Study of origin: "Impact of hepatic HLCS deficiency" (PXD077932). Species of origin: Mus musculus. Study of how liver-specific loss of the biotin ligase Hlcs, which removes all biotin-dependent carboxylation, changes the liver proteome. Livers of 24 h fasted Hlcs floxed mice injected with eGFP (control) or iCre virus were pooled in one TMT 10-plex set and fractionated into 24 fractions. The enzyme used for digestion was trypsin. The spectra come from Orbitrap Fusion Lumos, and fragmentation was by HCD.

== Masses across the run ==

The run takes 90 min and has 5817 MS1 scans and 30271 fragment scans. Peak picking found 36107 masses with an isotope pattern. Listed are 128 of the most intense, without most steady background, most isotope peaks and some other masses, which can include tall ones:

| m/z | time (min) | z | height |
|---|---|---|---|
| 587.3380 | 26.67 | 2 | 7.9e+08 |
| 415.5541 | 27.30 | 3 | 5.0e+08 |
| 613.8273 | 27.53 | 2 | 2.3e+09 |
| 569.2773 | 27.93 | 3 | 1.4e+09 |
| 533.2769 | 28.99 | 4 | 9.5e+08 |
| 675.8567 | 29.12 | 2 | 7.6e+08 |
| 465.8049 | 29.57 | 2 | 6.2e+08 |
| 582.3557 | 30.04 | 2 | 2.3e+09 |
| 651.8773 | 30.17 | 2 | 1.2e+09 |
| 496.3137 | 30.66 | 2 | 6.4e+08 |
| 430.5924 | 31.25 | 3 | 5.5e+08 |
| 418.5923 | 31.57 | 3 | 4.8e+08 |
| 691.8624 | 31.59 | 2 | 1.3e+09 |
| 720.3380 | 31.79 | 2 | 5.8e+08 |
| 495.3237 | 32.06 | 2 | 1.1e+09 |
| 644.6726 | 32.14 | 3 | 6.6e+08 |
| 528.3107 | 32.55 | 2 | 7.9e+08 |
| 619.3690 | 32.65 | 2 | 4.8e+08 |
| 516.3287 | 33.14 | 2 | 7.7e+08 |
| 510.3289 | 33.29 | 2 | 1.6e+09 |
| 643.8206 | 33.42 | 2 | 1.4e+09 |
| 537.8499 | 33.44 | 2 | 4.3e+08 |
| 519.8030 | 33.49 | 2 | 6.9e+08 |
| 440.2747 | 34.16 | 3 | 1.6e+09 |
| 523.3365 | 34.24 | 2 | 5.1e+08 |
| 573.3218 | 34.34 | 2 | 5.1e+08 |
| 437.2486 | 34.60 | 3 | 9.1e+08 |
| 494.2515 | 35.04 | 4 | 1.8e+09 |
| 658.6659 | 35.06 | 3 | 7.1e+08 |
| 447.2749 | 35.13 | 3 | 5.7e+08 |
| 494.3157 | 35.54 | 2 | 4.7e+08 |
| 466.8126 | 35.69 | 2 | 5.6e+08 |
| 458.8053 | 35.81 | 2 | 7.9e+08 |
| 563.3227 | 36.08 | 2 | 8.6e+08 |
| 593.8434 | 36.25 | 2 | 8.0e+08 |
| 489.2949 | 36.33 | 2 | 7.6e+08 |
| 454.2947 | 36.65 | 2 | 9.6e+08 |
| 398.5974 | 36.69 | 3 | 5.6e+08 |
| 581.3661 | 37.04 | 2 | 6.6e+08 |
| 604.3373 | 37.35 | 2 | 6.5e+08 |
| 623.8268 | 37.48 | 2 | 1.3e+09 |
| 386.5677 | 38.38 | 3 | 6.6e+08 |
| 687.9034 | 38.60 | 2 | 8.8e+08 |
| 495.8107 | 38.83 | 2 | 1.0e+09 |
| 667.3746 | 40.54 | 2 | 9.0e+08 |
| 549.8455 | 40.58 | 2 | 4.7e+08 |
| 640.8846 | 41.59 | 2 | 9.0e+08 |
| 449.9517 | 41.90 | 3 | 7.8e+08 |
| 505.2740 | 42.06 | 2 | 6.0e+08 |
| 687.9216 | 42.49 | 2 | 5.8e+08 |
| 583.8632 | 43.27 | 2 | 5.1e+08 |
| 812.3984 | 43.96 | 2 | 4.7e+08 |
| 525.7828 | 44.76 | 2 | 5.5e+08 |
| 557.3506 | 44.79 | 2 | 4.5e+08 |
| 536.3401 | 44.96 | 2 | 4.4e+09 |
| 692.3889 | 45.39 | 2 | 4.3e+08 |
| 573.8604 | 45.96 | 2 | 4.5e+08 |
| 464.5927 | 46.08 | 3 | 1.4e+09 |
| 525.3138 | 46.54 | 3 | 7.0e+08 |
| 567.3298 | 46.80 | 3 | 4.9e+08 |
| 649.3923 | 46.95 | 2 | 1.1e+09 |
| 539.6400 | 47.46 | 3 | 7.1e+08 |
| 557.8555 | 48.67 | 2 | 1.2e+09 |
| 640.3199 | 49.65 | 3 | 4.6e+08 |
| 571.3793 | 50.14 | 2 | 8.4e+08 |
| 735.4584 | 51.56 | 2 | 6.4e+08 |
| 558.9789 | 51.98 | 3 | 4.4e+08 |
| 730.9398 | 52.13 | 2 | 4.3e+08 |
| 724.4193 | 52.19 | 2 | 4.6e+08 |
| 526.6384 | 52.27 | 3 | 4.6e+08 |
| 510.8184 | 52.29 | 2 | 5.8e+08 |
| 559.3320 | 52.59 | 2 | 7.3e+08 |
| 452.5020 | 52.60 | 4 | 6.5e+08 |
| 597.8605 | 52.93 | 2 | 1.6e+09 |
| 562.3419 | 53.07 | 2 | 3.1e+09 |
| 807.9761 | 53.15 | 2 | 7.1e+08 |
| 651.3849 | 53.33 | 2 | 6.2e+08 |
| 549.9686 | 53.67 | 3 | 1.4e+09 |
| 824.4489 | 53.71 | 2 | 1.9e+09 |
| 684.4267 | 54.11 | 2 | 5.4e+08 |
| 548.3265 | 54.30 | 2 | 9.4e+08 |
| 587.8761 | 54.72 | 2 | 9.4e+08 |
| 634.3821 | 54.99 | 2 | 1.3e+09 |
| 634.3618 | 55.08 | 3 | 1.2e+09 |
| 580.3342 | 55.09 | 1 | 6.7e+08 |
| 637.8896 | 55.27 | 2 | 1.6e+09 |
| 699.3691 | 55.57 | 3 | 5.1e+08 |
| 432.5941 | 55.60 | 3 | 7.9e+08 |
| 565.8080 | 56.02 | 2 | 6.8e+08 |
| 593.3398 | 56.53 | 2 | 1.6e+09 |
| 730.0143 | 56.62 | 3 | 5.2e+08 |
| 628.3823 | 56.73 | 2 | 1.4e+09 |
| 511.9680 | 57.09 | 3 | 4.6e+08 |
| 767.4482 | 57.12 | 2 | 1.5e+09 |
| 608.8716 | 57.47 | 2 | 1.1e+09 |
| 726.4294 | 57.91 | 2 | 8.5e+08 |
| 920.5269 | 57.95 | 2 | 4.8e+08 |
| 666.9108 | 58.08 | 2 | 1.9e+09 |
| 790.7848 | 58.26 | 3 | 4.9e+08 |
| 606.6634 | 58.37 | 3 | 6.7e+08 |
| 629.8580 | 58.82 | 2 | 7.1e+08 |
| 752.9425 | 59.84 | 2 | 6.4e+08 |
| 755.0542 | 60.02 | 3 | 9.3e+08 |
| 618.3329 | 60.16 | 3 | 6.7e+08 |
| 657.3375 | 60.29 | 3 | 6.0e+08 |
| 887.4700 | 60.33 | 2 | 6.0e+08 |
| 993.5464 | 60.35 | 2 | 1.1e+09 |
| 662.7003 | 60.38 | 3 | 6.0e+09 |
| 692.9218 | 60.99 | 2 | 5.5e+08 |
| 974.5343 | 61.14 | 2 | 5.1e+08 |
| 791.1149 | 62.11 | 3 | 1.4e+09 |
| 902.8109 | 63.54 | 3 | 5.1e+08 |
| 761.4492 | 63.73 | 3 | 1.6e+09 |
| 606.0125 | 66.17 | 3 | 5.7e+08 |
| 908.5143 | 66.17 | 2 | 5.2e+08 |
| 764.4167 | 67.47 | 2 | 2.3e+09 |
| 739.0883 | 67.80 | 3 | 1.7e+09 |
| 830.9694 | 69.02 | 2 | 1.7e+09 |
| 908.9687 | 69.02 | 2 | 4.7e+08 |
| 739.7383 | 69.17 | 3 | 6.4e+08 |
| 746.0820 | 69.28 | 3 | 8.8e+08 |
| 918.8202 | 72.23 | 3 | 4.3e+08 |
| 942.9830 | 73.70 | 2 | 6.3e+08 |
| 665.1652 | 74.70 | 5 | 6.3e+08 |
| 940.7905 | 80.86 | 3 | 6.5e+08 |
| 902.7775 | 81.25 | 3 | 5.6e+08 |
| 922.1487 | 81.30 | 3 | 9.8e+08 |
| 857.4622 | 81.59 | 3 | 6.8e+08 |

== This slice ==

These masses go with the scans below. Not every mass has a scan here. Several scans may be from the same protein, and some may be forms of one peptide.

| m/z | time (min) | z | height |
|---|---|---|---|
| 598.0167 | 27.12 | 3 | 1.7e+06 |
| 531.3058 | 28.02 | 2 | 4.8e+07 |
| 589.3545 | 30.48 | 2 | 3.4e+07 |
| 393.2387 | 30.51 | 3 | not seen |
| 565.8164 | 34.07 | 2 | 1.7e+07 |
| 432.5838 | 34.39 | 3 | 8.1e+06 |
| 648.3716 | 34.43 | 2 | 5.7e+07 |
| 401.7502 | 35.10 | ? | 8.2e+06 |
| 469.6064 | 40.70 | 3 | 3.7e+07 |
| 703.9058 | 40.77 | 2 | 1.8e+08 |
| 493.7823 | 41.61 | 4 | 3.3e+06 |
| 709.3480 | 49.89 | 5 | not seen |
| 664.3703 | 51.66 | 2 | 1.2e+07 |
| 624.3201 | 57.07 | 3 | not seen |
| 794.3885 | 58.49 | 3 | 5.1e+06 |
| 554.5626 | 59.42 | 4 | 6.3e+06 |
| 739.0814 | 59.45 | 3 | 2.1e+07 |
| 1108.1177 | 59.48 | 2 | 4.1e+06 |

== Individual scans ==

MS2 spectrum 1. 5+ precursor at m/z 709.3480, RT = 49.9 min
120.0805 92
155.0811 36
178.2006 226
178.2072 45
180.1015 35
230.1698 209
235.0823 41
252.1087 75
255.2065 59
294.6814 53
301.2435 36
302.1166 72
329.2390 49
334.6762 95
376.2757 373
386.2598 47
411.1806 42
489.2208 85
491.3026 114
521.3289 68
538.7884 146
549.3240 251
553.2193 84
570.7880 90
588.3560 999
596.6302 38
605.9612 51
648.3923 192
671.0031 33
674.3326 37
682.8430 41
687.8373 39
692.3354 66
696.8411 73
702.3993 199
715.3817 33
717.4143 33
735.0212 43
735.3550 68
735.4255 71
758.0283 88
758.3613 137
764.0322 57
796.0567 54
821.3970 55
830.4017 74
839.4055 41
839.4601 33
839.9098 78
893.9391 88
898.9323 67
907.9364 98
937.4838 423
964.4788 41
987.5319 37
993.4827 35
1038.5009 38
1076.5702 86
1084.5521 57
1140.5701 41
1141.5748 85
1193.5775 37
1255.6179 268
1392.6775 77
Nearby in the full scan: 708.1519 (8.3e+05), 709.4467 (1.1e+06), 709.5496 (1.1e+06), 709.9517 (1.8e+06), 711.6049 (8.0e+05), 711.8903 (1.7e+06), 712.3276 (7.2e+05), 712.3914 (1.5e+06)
Explained peaks:
- y3, 588.36
- b7, 937.48
- y1, 376.28
- b10, 1255.62
- b3, 549.32
- intact tag, 230.17
- y4, 702.40
- b4, 648.39
- y8-CH4SO^2, 538.79
- y2, 491.30
- b15^2, 907.94
- Imm-F, 120.08
- y8^2, 570.79
- y8-CH4SO, 1076.57
- b9, 1141.57
- int(PGM[Oxidation]HN), 553.22
- b14^2 isotope, 839.91
- b11, 1392.68
- int(NH), 252.11
- b14-H2O^2, 830.40
- b11^2, 696.84
- int(PGM[Oxidation]), 302.12
- b5, 735.43
- b18^3 isotope, 735.36
- a3, 521.33
- b15-H2O^2, 898.93
- b17^3, 692.34
- b19^3, 764.03
- b8, 1084.55
- y3^2, 294.68
- b1, 329.24
- b2, 386.26
- b18^3, 735.02
- b16^2, 964.48
- y8, 1140.57
- b14^2, 839.41
- b11-H2O^2, 687.84
- b20-NH3^2, 1193.58
- a1, 301.24
- int(PG), 155.08
- y5, 839.46
- b5-H2O, 717.41
Match: [TMT6plex]-VGYVSSDFGNHPTSHLM[Oxidation]QSIPGM[Oxidation]HNPDK[TMT6plex]
How sure: 99%
Also possible: none found
Protein: UDP-N-acetylglucosamine--peptide N-acetylglucosaminyltransferase 110 kDa subunit (Ogt, Q8CGY8)

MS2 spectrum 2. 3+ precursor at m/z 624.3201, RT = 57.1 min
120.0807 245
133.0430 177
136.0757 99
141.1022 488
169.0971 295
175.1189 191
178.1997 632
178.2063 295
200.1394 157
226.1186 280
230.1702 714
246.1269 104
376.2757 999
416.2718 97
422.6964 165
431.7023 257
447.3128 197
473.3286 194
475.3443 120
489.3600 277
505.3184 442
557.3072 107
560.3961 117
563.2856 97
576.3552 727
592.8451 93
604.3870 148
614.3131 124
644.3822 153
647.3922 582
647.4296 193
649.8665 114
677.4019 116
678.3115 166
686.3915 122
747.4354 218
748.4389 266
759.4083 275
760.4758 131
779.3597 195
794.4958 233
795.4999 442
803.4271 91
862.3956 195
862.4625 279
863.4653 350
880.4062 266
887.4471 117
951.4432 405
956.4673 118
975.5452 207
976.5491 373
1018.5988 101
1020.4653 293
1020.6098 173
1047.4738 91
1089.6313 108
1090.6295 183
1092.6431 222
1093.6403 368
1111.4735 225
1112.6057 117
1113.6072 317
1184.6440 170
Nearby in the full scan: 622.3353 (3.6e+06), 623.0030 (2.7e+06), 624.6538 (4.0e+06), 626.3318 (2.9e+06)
Explained peaks:
- y1, 376.28
- y3, 576.36
- intact tag, 230.17
- y4, 647.39
- y2, 505.32
- b6, 951.44
- b5, 880.41
- b7, 1111.47
- b5-H2O, 862.40
- b4, 779.36
- Imm-C(cam), 133.04
- b3, 678.31
- y5, 760.48
- b3-CH4SO, 614.31
- b6-CH4SO, 887.45
- b2, 563.29
- b7-CH4SO, 1047.47
Match: [TMT6plex]-WM[Oxidation]DTTAC[Carbamidomethyl]LAAEK[TMT6plex]
How sure: 99%
Also possible: none found
Protein: Acetyl-coenzyme A thioesterase (Acot12, Q9DBK0)

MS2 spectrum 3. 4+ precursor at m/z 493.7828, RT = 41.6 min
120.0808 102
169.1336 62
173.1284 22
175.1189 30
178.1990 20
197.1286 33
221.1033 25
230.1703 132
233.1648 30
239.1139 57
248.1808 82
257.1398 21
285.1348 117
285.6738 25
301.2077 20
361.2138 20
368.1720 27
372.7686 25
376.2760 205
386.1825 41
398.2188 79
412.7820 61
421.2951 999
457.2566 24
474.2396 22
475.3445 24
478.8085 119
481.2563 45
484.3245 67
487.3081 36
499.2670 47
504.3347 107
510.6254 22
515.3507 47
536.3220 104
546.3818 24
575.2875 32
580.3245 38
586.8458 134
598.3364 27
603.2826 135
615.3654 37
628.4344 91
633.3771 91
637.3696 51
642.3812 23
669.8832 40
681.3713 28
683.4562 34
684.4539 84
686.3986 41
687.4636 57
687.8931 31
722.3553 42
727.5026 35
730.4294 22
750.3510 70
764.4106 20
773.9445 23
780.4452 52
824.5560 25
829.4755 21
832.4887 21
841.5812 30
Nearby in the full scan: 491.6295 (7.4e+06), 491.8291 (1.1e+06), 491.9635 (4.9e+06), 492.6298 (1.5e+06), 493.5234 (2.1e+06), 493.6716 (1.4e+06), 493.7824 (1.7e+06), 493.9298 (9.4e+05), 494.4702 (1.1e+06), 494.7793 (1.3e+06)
Explained peaks:
- y5^2, 421.30
- y1, 376.28
- y8^2, 586.85
- intact tag, 230.17
- y6^2, 478.81
- int(FH), 285.13
- y7^2, 536.32
- Imm-F, 120.08
- y3-NH3, 628.43
- b3, 398.22
- int(PV-CO), 169.13
- y5-NH3^2, 412.78
- int(HT), 239.11
- y9^2, 637.37
- b4, 499.27
- y2-NH3, 515.35
- b4-H2O, 481.26
- int(FHT), 386.18
- b5-H2O, 580.32
- y4-NH3, 727.50
- int(PV), 197.13
- y10^2, 687.89
- y5, 841.58
- a2, 233.16
- b6-H2O, 681.37
- int(FHT-H2O), 368.17
- b5, 598.34
- y5-NH3, 824.56
- y4^2, 372.77
- int(HT-H2O), 221.10
- int(FH-CO), 257.14
Match: IFHTVTTTDDPVIRK[TMT6plex]
How sure: 99%
Also possible: none found
Protein: Eukaryotic translation initiation factor 3 subunit D (Eif3d, O70194)

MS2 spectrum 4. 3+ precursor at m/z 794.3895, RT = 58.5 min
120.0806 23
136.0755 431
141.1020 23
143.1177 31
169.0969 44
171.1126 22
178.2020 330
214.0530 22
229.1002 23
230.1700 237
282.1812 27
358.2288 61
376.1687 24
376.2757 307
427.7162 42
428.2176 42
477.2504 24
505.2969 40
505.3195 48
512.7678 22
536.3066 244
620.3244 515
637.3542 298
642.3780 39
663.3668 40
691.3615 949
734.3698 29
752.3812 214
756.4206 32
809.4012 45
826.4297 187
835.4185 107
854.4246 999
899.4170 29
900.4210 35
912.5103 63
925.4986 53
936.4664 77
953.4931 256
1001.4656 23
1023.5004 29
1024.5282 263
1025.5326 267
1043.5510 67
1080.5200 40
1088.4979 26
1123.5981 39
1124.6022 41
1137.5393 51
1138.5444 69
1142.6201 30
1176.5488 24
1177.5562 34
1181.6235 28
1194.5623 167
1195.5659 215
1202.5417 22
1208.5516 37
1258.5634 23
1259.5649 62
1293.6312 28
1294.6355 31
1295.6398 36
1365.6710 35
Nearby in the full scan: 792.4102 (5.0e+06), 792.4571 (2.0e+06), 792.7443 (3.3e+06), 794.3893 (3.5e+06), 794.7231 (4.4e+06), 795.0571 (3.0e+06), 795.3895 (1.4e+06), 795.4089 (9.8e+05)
Explained peaks:
- b6, 854.42
- b5, 691.36
- b4, 620.32
- Imm-Y, 136.08
- y1, 376.28
- y3, 637.35
- b8 isotope, 1025.53
- b8, 1024.53
- b7, 953.49
- y2, 536.31
- intact tag, 230.17
- y10-CH4SO isotope, 1195.57
- y4, 752.38
- a6, 826.43
- y10-CH4SO, 1194.56
- y5-CH4SO, 835.42
- y6-CH4SO, 936.47
- y9-CH4SO isotope, 1138.54
- b2, 358.23
- a7, 925.50
- y9-CH4SO, 1137.54
- b9 isotope, 1124.60
- a5, 663.37
- y8-CH4SO, 1080.52
- b3, 505.30
- b9, 1123.60
- y11-CH4SO 2nd isotope, 1295.64
- y11-CH4SO isotope, 1294.64
- int(VA-CO), 143.12
- y7-CH4SO, 1023.50
- y4-H2O, 734.37
- y5, 899.42
- y11-CH4SO, 1293.63
- Imm-F, 120.08
- y10, 1258.56
- int(VA), 171.11
Match: [TMT6plex]-GAFDAYVAVGGGSTM[Oxidation]DTC[Carbamidomethyl]K[TMT6plex]
How sure: 99%
Also possible: none found
Protein: Hydroxyacid-oxoacid transhydrogenase, mitochondrial (Adhfe1, Q8R0N6)

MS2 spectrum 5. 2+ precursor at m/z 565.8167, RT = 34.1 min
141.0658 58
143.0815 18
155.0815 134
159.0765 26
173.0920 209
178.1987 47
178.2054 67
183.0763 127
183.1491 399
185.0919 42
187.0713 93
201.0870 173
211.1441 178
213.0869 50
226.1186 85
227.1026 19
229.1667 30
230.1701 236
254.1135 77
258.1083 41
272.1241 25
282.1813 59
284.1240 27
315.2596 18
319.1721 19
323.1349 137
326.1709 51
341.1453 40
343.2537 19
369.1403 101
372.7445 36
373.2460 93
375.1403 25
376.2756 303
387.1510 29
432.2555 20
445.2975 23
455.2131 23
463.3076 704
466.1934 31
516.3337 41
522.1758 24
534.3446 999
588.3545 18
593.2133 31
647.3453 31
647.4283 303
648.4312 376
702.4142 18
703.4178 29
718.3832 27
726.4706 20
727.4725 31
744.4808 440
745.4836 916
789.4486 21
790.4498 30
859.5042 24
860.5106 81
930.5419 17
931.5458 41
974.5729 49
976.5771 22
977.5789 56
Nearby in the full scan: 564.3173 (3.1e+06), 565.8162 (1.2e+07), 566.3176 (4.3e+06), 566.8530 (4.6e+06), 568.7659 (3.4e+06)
Explained peaks:
- y3, 534.34
- y2, 463.31
- y5, 744.48
- int(PL-CO), 183.15
- y4, 647.43
- y1, 376.28
- intact tag, 230.17
- a2, 173.09
- int(PL), 211.14
- b2, 201.09
- b2-H2O, 183.08
- b4-H2O, 369.14
- int(AD), 187.07
- b3-H2O, 254.11
- int(PLA), 282.18
- int(AS-H2O), 141.07
- int(DPL), 326.17
- int(DP), 213.09
- int(DP-CO), 185.09
- int(AAD), 258.11
- y3-H2O, 516.33
- y5^2, 372.74
- b5-H2O, 466.19
- b4, 387.15
- int(ADP), 284.12
- int(AS), 159.08
- b3, 272.12
- y6, 859.50
- y2-H2O, 445.30
- y5-H2O, 726.47
- int(AA), 143.08
- y7, 930.54
Match: EAADPLASK[TMT6plex]
How sure: 99%
Also possible: none found
Protein: Coatomer subunit beta (Copb1, Q9JIF7)

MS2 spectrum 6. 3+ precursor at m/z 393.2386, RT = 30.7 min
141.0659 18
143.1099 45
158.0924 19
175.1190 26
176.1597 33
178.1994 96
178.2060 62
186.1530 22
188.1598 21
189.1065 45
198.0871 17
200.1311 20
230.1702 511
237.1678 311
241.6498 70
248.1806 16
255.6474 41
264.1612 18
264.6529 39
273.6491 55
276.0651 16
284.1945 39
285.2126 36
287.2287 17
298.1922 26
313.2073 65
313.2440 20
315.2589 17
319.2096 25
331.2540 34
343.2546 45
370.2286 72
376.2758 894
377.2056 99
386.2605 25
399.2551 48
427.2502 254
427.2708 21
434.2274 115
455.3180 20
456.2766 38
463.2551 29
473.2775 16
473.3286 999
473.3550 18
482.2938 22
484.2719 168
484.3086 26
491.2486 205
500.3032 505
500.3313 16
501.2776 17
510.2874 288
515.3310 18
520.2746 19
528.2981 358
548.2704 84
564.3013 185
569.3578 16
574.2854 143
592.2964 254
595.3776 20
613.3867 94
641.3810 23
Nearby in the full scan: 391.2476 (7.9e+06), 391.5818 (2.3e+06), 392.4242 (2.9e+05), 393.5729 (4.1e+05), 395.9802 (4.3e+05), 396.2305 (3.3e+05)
Explained peaks:
- y2, 473.33
- y1, 376.28
- intact tag, 230.17
- b4-CH4SO, 528.30
- y2^2, 237.17
- b4, 592.30
- b3-CH4SO, 427.25
- b3, 491.25
- a4, 564.30
- b4-H2O, 574.29
- b2, 434.23
- b1, 377.21
- b2-CH4SO, 370.23
- a3, 463.26
- b5-CH4SO, 641.38
- y2-H2O, 455.32
Match: [TMT6plex]-M[Oxidation]GGTLPK[TMT6plex]
How sure: 99%
Also possible: none found
Protein: Glycine N-acyltransferase-like protein Keg1 (Keg1, Q9DCY0)

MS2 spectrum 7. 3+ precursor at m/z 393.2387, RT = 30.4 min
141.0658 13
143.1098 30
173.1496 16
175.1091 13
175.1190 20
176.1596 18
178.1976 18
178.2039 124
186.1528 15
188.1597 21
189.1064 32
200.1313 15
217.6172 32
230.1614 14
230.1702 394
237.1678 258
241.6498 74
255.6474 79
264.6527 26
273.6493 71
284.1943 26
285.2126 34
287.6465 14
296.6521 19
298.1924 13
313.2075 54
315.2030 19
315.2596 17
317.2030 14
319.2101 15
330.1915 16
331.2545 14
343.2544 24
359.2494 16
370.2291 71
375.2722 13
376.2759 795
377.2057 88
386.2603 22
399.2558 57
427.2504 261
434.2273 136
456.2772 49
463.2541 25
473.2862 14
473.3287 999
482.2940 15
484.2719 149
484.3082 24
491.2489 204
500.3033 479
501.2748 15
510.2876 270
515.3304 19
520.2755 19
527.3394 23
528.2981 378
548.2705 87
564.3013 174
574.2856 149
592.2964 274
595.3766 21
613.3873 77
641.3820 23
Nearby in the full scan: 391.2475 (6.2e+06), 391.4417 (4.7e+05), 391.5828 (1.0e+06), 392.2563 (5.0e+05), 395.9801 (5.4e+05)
The same precursor as scan 6 and at about the same time. The peaks in common include scan 6's b1, b2, b3, b4, y1, y2 and y2^2.
Explained peaks:
- y2, 473.33
- y1, 376.28
- intact tag, 230.17
- b4-CH4SO, 528.30
- b4, 592.30
- b3-CH4SO, 427.25
- y2^2, 237.17
- b3, 491.25
- a4, 564.30
- b4-H2O, 574.29
- b2, 434.23
- b1, 377.21
- b2-CH4SO, 370.23
- a3, 463.25
- b5-CH4SO, 641.38
- y1-NH3, 359.25
Match: [TMT6plex]-M[Oxidation]GGTLPK[TMT6plex]
How sure: 99%
Also possible: none found
Protein: Glycine N-acyltransferase-like protein Keg1 (Keg1, Q9DCY0)

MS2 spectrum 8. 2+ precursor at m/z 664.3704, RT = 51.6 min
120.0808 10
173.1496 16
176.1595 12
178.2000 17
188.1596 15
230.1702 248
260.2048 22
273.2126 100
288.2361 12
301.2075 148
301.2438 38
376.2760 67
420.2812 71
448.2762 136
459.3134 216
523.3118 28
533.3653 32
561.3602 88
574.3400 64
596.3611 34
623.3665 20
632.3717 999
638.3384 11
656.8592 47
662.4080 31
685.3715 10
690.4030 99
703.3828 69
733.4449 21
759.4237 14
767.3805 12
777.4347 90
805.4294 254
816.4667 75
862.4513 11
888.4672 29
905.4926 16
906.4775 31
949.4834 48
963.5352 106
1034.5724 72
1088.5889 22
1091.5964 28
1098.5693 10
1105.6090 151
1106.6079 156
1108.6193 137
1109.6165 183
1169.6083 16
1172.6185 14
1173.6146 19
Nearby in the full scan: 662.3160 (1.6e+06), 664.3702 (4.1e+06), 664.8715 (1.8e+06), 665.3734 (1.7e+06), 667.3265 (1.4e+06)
Explained peaks:
- precursor-CH4SO^2, 632.37
- b5, 805.43
- intact tag, 230.17
- y2-CH4SO, 459.31
- b1, 301.21
- b2, 448.28
- y6-CH4SO, 963.54
- a1, 273.21
- b4, 690.40
- a5, 777.43
- b3, 561.36
- y5-CH4SO, 816.47
- a2, 420.28
- y4-CH4SO, 703.38
- y1, 376.28
- y3-CH4SO, 574.34
- a3, 533.37
- a4, 662.41
- b6-CH4SO, 888.47
- y2, 523.31
- y4, 767.38
- y5-H2O, 862.45
- y3, 638.34
- Imm-F, 120.08
Match: [TMT6plex]-AFLEDM[Oxidation]K[TMT6plex]
How sure: 99%
Also possible: none found
Protein: THUMP domain-containing protein 1 (Thumpd1, Q99J36)

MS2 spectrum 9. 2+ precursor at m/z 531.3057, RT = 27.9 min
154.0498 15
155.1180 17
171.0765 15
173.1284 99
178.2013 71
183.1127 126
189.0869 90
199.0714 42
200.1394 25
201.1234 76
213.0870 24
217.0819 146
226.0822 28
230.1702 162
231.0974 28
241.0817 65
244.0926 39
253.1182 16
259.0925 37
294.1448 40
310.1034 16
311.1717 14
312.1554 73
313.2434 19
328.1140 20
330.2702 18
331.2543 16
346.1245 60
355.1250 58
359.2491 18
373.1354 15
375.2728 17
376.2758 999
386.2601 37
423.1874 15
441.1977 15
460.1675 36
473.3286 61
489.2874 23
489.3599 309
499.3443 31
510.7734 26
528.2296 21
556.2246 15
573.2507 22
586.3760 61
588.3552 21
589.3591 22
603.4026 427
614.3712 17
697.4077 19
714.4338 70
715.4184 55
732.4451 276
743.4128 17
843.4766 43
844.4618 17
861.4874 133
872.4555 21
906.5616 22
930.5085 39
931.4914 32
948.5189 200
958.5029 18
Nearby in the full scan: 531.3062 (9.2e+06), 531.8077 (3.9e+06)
Explained peaks:
- y1, 376.28
- y3, 603.40
- y2, 489.36
- y4, 732.45
- y6, 948.52
- intact tag, 230.17
- int(SE), 217.08
- y5, 861.49
- b2-H2O, 183.11
- a2, 173.13
- int(SE-CO), 189.09
- b2, 201.12
- b3-H2O, 312.16
- y4-H2O, 714.43
- int(EE-H2O), 241.08
- y3-NH3, 586.38
- int(SEE), 346.12
- int(EEN-H2O), 355.13
- y4-NH3, 715.42
- y5-H2O, 843.48
- int(SE-H2O), 199.07
- y6-H2O, 930.51
- int(EN), 244.09
- int(EE), 259.09
- int(SEEN), 460.17
- y6-NH3, 931.49
- int(EE-CO), 231.10
- int(EN-H2O), 226.08
- b5, 573.25
- int(SEE-H2O), 328.11
- y1-NH3, 359.25
- y5-NH3, 844.46
- b4-H2O, 441.20
- b5-NH3, 556.22
- int(EEN), 373.14
Match: ISEENIK[TMT6plex]
How sure: 95%
Also possible: none found
Protein: AP-2 complex subunit mu (Ap2m1, P84091)

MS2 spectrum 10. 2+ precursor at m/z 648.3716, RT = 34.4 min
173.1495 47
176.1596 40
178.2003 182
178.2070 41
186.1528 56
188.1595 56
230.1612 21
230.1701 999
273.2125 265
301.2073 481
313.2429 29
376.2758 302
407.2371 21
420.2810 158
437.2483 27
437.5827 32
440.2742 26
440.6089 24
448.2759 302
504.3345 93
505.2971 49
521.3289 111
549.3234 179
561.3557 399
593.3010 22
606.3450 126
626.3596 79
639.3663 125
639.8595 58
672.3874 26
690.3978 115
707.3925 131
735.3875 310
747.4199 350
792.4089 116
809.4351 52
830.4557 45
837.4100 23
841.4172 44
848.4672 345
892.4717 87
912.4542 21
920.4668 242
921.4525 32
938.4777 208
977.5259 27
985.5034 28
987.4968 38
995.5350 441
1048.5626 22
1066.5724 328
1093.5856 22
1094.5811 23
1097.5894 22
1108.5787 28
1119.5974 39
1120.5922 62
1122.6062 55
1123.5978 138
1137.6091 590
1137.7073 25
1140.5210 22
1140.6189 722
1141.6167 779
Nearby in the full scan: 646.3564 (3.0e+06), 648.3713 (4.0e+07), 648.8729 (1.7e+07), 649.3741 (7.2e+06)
Explained peaks:
- intact tag, 230.17
- b1, 301.21
- y7, 995.54
- y3, 561.36
- y5, 747.42
- y6, 848.47
- b5, 735.39
- y1, 376.28
- b2, 448.28
- a1, 273.21
- b7, 920.47
- b3, 549.32
- a2, 420.28
- a5, 707.39
- b4, 606.35
- precursor-H2O^2, 639.37
- b6, 792.41
- y4, 690.40
- a3, 521.33
- y2, 504.33
- a7, 892.47
- precursor-NH3^2, 639.86
- y6-H2O, 830.46
- y7-H2O, 977.53
- y4-H2O, 672.39
Match: [TMT6plex]-AFTGEGQK[TMT6plex]
How sure: 99%
Also possible: none found
Protein: NSFL1 cofactor p47 (Nsfl1c, Q9CZ44)

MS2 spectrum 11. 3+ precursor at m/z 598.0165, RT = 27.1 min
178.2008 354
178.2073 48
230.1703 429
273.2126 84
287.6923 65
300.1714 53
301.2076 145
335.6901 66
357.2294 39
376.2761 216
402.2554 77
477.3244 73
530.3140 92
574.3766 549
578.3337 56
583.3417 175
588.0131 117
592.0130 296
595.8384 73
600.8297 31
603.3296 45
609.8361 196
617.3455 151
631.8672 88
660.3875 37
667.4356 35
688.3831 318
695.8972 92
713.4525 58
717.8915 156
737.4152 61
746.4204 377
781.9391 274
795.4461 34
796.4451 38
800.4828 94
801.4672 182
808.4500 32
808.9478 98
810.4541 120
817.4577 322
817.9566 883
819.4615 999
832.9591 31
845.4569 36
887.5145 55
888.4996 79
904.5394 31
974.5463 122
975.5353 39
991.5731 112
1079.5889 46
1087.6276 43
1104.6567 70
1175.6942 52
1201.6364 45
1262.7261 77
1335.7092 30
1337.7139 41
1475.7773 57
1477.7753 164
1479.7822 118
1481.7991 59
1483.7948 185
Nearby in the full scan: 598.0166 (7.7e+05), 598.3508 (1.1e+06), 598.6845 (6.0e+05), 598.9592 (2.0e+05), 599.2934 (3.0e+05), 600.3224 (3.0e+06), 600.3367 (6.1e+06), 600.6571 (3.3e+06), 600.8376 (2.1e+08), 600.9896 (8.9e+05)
Explained peaks:
- y3, 574.38
- intact tag, 230.17
- y12^2, 746.42
- b5, 688.38
- precursor-H2O^3, 592.01
- y1, 376.28
- b10^2, 609.84
- b6, 801.47
- b4, 617.35
- b1, 301.21
- y7-NH3, 974.55
- y7, 991.57
- y5-NH3, 800.48
- b3, 530.31
- y11^2, 695.90
- y10^2, 631.87
- a1, 273.21
- b7, 888.50
- y10, 1262.73
- b2, 402.26
- y2, 477.32
- y8, 1104.66
- y3^2, 287.69
- y12-H2O^2, 737.42
- y4-NH3, 713.45
- y6-NH3, 887.51
- y9, 1175.69
- b10-NH3, 1201.64
- y8-NH3, 1087.63
- y4-NH3^2, 357.23
- b8, 975.54
- a5, 660.39
- b10-H2O^2, 600.83
- y6, 904.54
Match: [TMT6plex]-ATQSALSSSRPTK[TMT6plex]
How sure: 99%
Also possible: none found
Protein: Coatomer subunit beta (Copb1, Q9JIF7)

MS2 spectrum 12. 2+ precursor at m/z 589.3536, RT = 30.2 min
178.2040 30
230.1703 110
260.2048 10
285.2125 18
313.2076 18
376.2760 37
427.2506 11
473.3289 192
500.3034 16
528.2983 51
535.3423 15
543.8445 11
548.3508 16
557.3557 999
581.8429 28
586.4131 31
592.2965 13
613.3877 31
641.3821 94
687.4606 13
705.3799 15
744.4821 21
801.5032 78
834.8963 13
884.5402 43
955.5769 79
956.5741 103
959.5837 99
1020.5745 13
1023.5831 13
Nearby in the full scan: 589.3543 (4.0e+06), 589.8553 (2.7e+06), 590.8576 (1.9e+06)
The same neutral mass as scan 6, in a different charge state and at about the same time. Shared peaks include scan 6's b4, y1 and y2.
Explained peaks:
- precursor-CH4SO^2, 557.36
- y2, 473.33
- intact tag, 230.17
- b5-CH4SO, 641.38
- y6, 801.50
- b4-CH4SO, 528.30
- y1, 376.28
- y3, 586.41
- y5, 744.48
- b5, 705.38
- y4, 687.46
- b4, 592.30
- b3-CH4SO, 427.25
Match: [TMT6plex]-M[Oxidation]GGTLPK[TMT6plex]
How sure: 99%
Also possible: none found
Protein: Glycine N-acyltransferase-like protein Keg1 (Keg1, Q9DCY0)

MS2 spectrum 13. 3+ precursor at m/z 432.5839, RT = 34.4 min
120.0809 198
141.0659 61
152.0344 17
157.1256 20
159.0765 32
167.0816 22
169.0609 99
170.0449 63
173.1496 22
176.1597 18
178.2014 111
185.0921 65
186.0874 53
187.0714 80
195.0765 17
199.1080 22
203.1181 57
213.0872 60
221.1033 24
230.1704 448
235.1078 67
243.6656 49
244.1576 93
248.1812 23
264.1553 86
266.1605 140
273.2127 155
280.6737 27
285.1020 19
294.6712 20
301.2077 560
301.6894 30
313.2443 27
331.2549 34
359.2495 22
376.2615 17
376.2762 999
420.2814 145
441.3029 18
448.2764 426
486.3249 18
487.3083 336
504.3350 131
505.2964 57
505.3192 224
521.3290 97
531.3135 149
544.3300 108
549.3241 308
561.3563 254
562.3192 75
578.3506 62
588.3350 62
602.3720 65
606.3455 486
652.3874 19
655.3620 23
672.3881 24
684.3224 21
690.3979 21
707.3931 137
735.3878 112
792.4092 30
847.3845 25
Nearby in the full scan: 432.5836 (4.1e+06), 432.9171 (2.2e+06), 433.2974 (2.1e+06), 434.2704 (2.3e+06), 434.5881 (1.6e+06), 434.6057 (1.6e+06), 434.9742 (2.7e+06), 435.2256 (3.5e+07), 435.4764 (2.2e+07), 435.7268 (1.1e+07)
Same neutral mass as scan 10, at another charge and at about the same time. Recurring here: that scan's b3, b4, b5, b6, y1, y2, y3 and y4.
Explained peaks:
- y1, 376.28
- b1, 301.21
- b4, 606.35
- intact tag, 230.17
- b2, 448.28
- y2-NH3, 487.31
- b3, 549.32
- y3, 561.36
- Imm-F, 120.08
- a1, 273.21
- b3-H2O, 531.31
- a2, 420.28
- a5, 707.39
- y2, 504.34
- b5, 735.39
- y3-NH3, 544.33
- int(GE-H2O), 169.06
- a3, 521.33
- y2-NH3^2, 244.16
- int(GE), 187.07
- a4, 578.35
- b4-H2O, 588.34
- int(TG-H2O), 141.07
- int(GQ), 186.09
- int(TG), 159.08
- b6, 792.41
- y4-H2O, 672.39
- y1-NH3, 359.25
- y4, 690.40
- y2-H2O, 486.32
Match: [TMT6plex]-AFTGEGQK[TMT6plex]
How sure: 99%
Also possible: none found
Protein: NSFL1 cofactor p47 (Nsfl1c, Q9CZ44)

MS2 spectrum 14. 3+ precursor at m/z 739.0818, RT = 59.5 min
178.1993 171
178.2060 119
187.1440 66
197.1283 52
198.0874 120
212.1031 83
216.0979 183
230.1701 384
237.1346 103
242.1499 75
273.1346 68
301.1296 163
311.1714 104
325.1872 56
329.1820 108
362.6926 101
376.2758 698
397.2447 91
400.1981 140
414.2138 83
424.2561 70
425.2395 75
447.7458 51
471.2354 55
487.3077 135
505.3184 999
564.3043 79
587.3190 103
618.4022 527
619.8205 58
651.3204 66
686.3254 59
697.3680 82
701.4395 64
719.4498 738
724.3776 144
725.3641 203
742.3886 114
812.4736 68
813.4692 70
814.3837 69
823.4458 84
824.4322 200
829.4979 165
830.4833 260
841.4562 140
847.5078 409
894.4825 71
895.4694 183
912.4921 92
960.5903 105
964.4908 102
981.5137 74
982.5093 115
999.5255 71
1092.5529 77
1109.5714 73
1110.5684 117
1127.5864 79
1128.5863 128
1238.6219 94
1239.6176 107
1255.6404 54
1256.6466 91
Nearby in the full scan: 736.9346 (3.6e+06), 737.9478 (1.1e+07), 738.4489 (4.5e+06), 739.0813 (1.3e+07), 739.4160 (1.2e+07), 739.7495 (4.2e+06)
Explained peaks:
- y2, 505.32
- y4, 719.45
- y1, 376.28
- y3, 618.40
- y5, 847.51
- intact tag, 230.17
- y5-NH3, 830.48
- b6-NH3, 725.36
- b7-NH3, 824.43
- b2, 216.10
- b8-NH3, 895.47
- y5-H2O, 829.50
- int(YH), 301.13
- b6-H2O, 724.38
- int(YHV), 400.20
- b7, 841.46
- y2-H2O, 487.31
- b2-H2O, 198.09
- b6, 742.39
- b3, 329.18
- b11-NH3 isotope, 1239.62
- y6, 960.59
- b3-H2O, 311.17
- int(HV), 237.13
- b5-H2O, 587.32
- b6-H2O^2, 362.69
- b11-NH3, 1238.62
- b8, 912.49
- b7-H2O, 823.45
- int(IYH), 414.21
- b10, 1127.59
- int(QI), 242.15
- b4-NH3, 425.24
- b9-H2O, 981.51
- b10-H2O, 1109.57
- b9, 999.53
- b8-H2O, 894.48
- y5^2, 424.26
- int(YH-CO), 273.13
- y4-H2O, 701.44
- int(YHVA), 471.24
- b11, 1255.64
- b8-H2O^2, 447.75
Match: QSLIYHVASQQIQTLEK[TMT6plex]
How sure: 99%
Also possible: none found
Protein: Glycine N-acyltransferase-like protein Keg1 (Keg1, Q9DCY0)

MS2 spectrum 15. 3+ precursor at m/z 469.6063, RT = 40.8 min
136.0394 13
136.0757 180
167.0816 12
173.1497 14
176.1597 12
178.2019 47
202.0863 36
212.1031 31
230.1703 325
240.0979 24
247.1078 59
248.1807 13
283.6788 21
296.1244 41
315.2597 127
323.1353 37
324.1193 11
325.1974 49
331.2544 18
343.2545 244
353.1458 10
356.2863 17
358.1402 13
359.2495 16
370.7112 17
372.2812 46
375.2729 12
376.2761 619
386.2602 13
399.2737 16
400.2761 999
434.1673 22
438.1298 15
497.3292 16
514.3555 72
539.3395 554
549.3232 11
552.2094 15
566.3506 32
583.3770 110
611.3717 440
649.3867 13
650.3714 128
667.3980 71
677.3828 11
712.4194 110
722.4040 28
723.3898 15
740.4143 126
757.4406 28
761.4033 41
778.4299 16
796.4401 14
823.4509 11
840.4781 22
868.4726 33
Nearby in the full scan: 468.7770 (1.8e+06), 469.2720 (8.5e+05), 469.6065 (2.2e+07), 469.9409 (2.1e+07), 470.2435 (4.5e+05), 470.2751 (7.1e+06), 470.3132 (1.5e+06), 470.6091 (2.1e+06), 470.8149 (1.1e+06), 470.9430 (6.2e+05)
Explained peaks:
- b2, 400.28
- y1, 376.28
- y2, 539.34
- b4, 611.37
- intact tag, 230.17
- b1, 343.25
- Imm-Y, 136.08
- y3-NH3, 650.37
- a1, 315.26
- b5, 740.41
- a5, 712.42
- a4, 583.38
- y3, 667.40
- a2, 372.28
- b6, 868.47
- int(PN), 212.10
- b5-H2O, 722.40
- a6, 840.48
- y1-NH3, 359.25
- b3, 497.33
- y4-H2O, 778.43
- b5-NH3, 723.39
- y4, 796.44
- y3-H2O, 649.39
Match: [TMT6plex]-LGPNEQYK[TMT6plex]
How sure: 99%
Also possible: none found
Protein: Cytochrome c oxidase subunit NDUFA4 (Ndufa4, Q62425)

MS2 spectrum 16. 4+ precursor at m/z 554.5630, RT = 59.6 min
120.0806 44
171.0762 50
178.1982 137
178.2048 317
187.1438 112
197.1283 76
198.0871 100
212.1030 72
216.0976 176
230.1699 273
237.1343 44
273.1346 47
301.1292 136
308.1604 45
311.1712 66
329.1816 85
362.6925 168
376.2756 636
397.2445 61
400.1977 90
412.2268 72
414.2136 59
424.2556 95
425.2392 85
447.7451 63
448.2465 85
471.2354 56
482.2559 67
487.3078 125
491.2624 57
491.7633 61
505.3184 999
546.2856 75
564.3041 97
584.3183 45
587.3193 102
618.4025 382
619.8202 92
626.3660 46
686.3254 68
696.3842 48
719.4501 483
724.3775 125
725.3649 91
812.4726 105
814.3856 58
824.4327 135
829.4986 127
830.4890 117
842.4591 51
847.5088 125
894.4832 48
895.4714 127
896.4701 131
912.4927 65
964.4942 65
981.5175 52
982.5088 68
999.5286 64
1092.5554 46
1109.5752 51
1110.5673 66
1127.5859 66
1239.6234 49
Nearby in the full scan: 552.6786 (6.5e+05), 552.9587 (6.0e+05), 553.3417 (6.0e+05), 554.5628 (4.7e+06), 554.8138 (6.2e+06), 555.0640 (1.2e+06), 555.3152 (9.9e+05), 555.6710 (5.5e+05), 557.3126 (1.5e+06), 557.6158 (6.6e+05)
The same neutral mass as scan 14, in a different charge state and at about the same time. Recurring here: scan 14's b9, b10, y1, y2, y3, y4, y5 and y5^2.
Explained peaks:
- y2, 505.32
- y1, 376.28
- y4, 719.45
- y3, 618.40
- intact tag, 230.17
- b2, 216.10
- b6-H2O^2, 362.69
- int(YH), 301.13
- b7-NH3, 824.43
- b8-NH3 isotope, 896.47
- b8-NH3, 895.47
- y5-H2O, 829.50
- b6-H2O, 724.38
- y5, 847.51
- y2-H2O, 487.31
- y5-NH3, 830.49
- b5-H2O, 587.32
- b2-H2O, 198.09
- y5^2, 424.26
- b6-NH3, 725.36
- int(YHV), 400.20
- b4-NH3, 425.24
- b3, 329.18
- b7-H2O^2, 412.23
- b3-H2O, 311.17
- b10, 1127.59
- b10-NH3, 1110.57
- b8, 912.49
- b9, 999.53
- b8-H2O^2, 447.75
- b9-H2O^2 isotope, 491.76
- int(IYH), 414.21
- b9-H2O^2, 491.26
- int(YHVA), 471.24
- b9-H2O, 981.52
- b10-H2O, 1109.58
- b8-H2O, 894.48
- int(YH-CO), 273.13
- int(HV), 237.13
Match: QSLIYHVASQQIQTLEK[TMT6plex]
How sure: 99%
Also possible: none found
Protein: Glycine N-acyltransferase-like protein Keg1 (Keg1, Q9DCY0)

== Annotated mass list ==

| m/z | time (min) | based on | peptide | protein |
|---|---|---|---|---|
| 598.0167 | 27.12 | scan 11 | [TMT6plex]-ATQSALSSSRPTK[TMT6plex] | Copb1 |
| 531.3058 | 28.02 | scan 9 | ISEENIK[TMT6plex] | Ap2m1 |
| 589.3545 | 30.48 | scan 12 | [TMT6plex]-M[Oxidation]GGTLPK[TMT6plex] | Keg1 |
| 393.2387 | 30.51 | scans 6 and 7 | [TMT6plex]-M[Oxidation]GGTLPK[TMT6plex] | Keg1 |
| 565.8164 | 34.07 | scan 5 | EAADPLASK[TMT6plex] | Copb1 |
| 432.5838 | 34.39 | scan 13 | [TMT6plex]-AFTGEGQK[TMT6plex] | Nsfl1c |
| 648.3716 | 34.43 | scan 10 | [TMT6plex]-AFTGEGQK[TMT6plex] | Nsfl1c |
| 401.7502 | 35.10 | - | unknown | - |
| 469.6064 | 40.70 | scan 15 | [TMT6plex]-LGPNEQYK[TMT6plex] | Ndufa4 |
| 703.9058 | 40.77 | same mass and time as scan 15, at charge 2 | [TMT6plex]-LGPNEQYK[TMT6plex] | Ndufa4 |
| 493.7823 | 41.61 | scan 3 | IFHTVTTTDDPVIRK[TMT6plex] | Eif3d |
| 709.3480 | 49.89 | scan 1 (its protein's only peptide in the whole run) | [TMT6plex]-VGYVSSDFGNHPTSHLM[Oxidation]QSIPGM[Oxidation]HNPDK[TMT6plex] | Ogt (rests on one peptide) |
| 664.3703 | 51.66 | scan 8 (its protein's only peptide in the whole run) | [TMT6plex]-AFLEDM[Oxidation]K[TMT6plex] | Thumpd1 (rests on one peptide) |
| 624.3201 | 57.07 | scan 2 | [TMT6plex]-WM[Oxidation]DTTAC[Carbamidomethyl]LAAEK[TMT6plex] | Acot12 |
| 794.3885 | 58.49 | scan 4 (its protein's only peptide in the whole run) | [TMT6plex]-GAFDAYVAVGGGSTM[Oxidation]DTC[Carbamidomethyl]K[TMT6plex] | Adhfe1 (rests on one peptide) |
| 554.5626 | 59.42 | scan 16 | QSLIYHVASQQIQTLEK[TMT6plex] | Keg1 |
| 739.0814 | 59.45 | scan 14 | QSLIYHVASQQIQTLEK[TMT6plex] | Keg1 |
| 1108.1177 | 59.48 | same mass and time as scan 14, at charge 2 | QSLIYHVASQQIQTLEK[TMT6plex] | Keg1 |

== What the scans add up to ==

- Scans 5 and 11: 2 peptides of Coatomer subunit beta (Copb1, Q9JIF7). These scans cover residues 522-534 and 704-712 of its 953 residues.
- Scans 6, 7, 12, 14 and 16: 2 peptides of Glycine N-acyltransferase-like protein Keg1 (Keg1, Q9DCY0). These scans cover residues 229-235 and 239-255 of its 295 residues.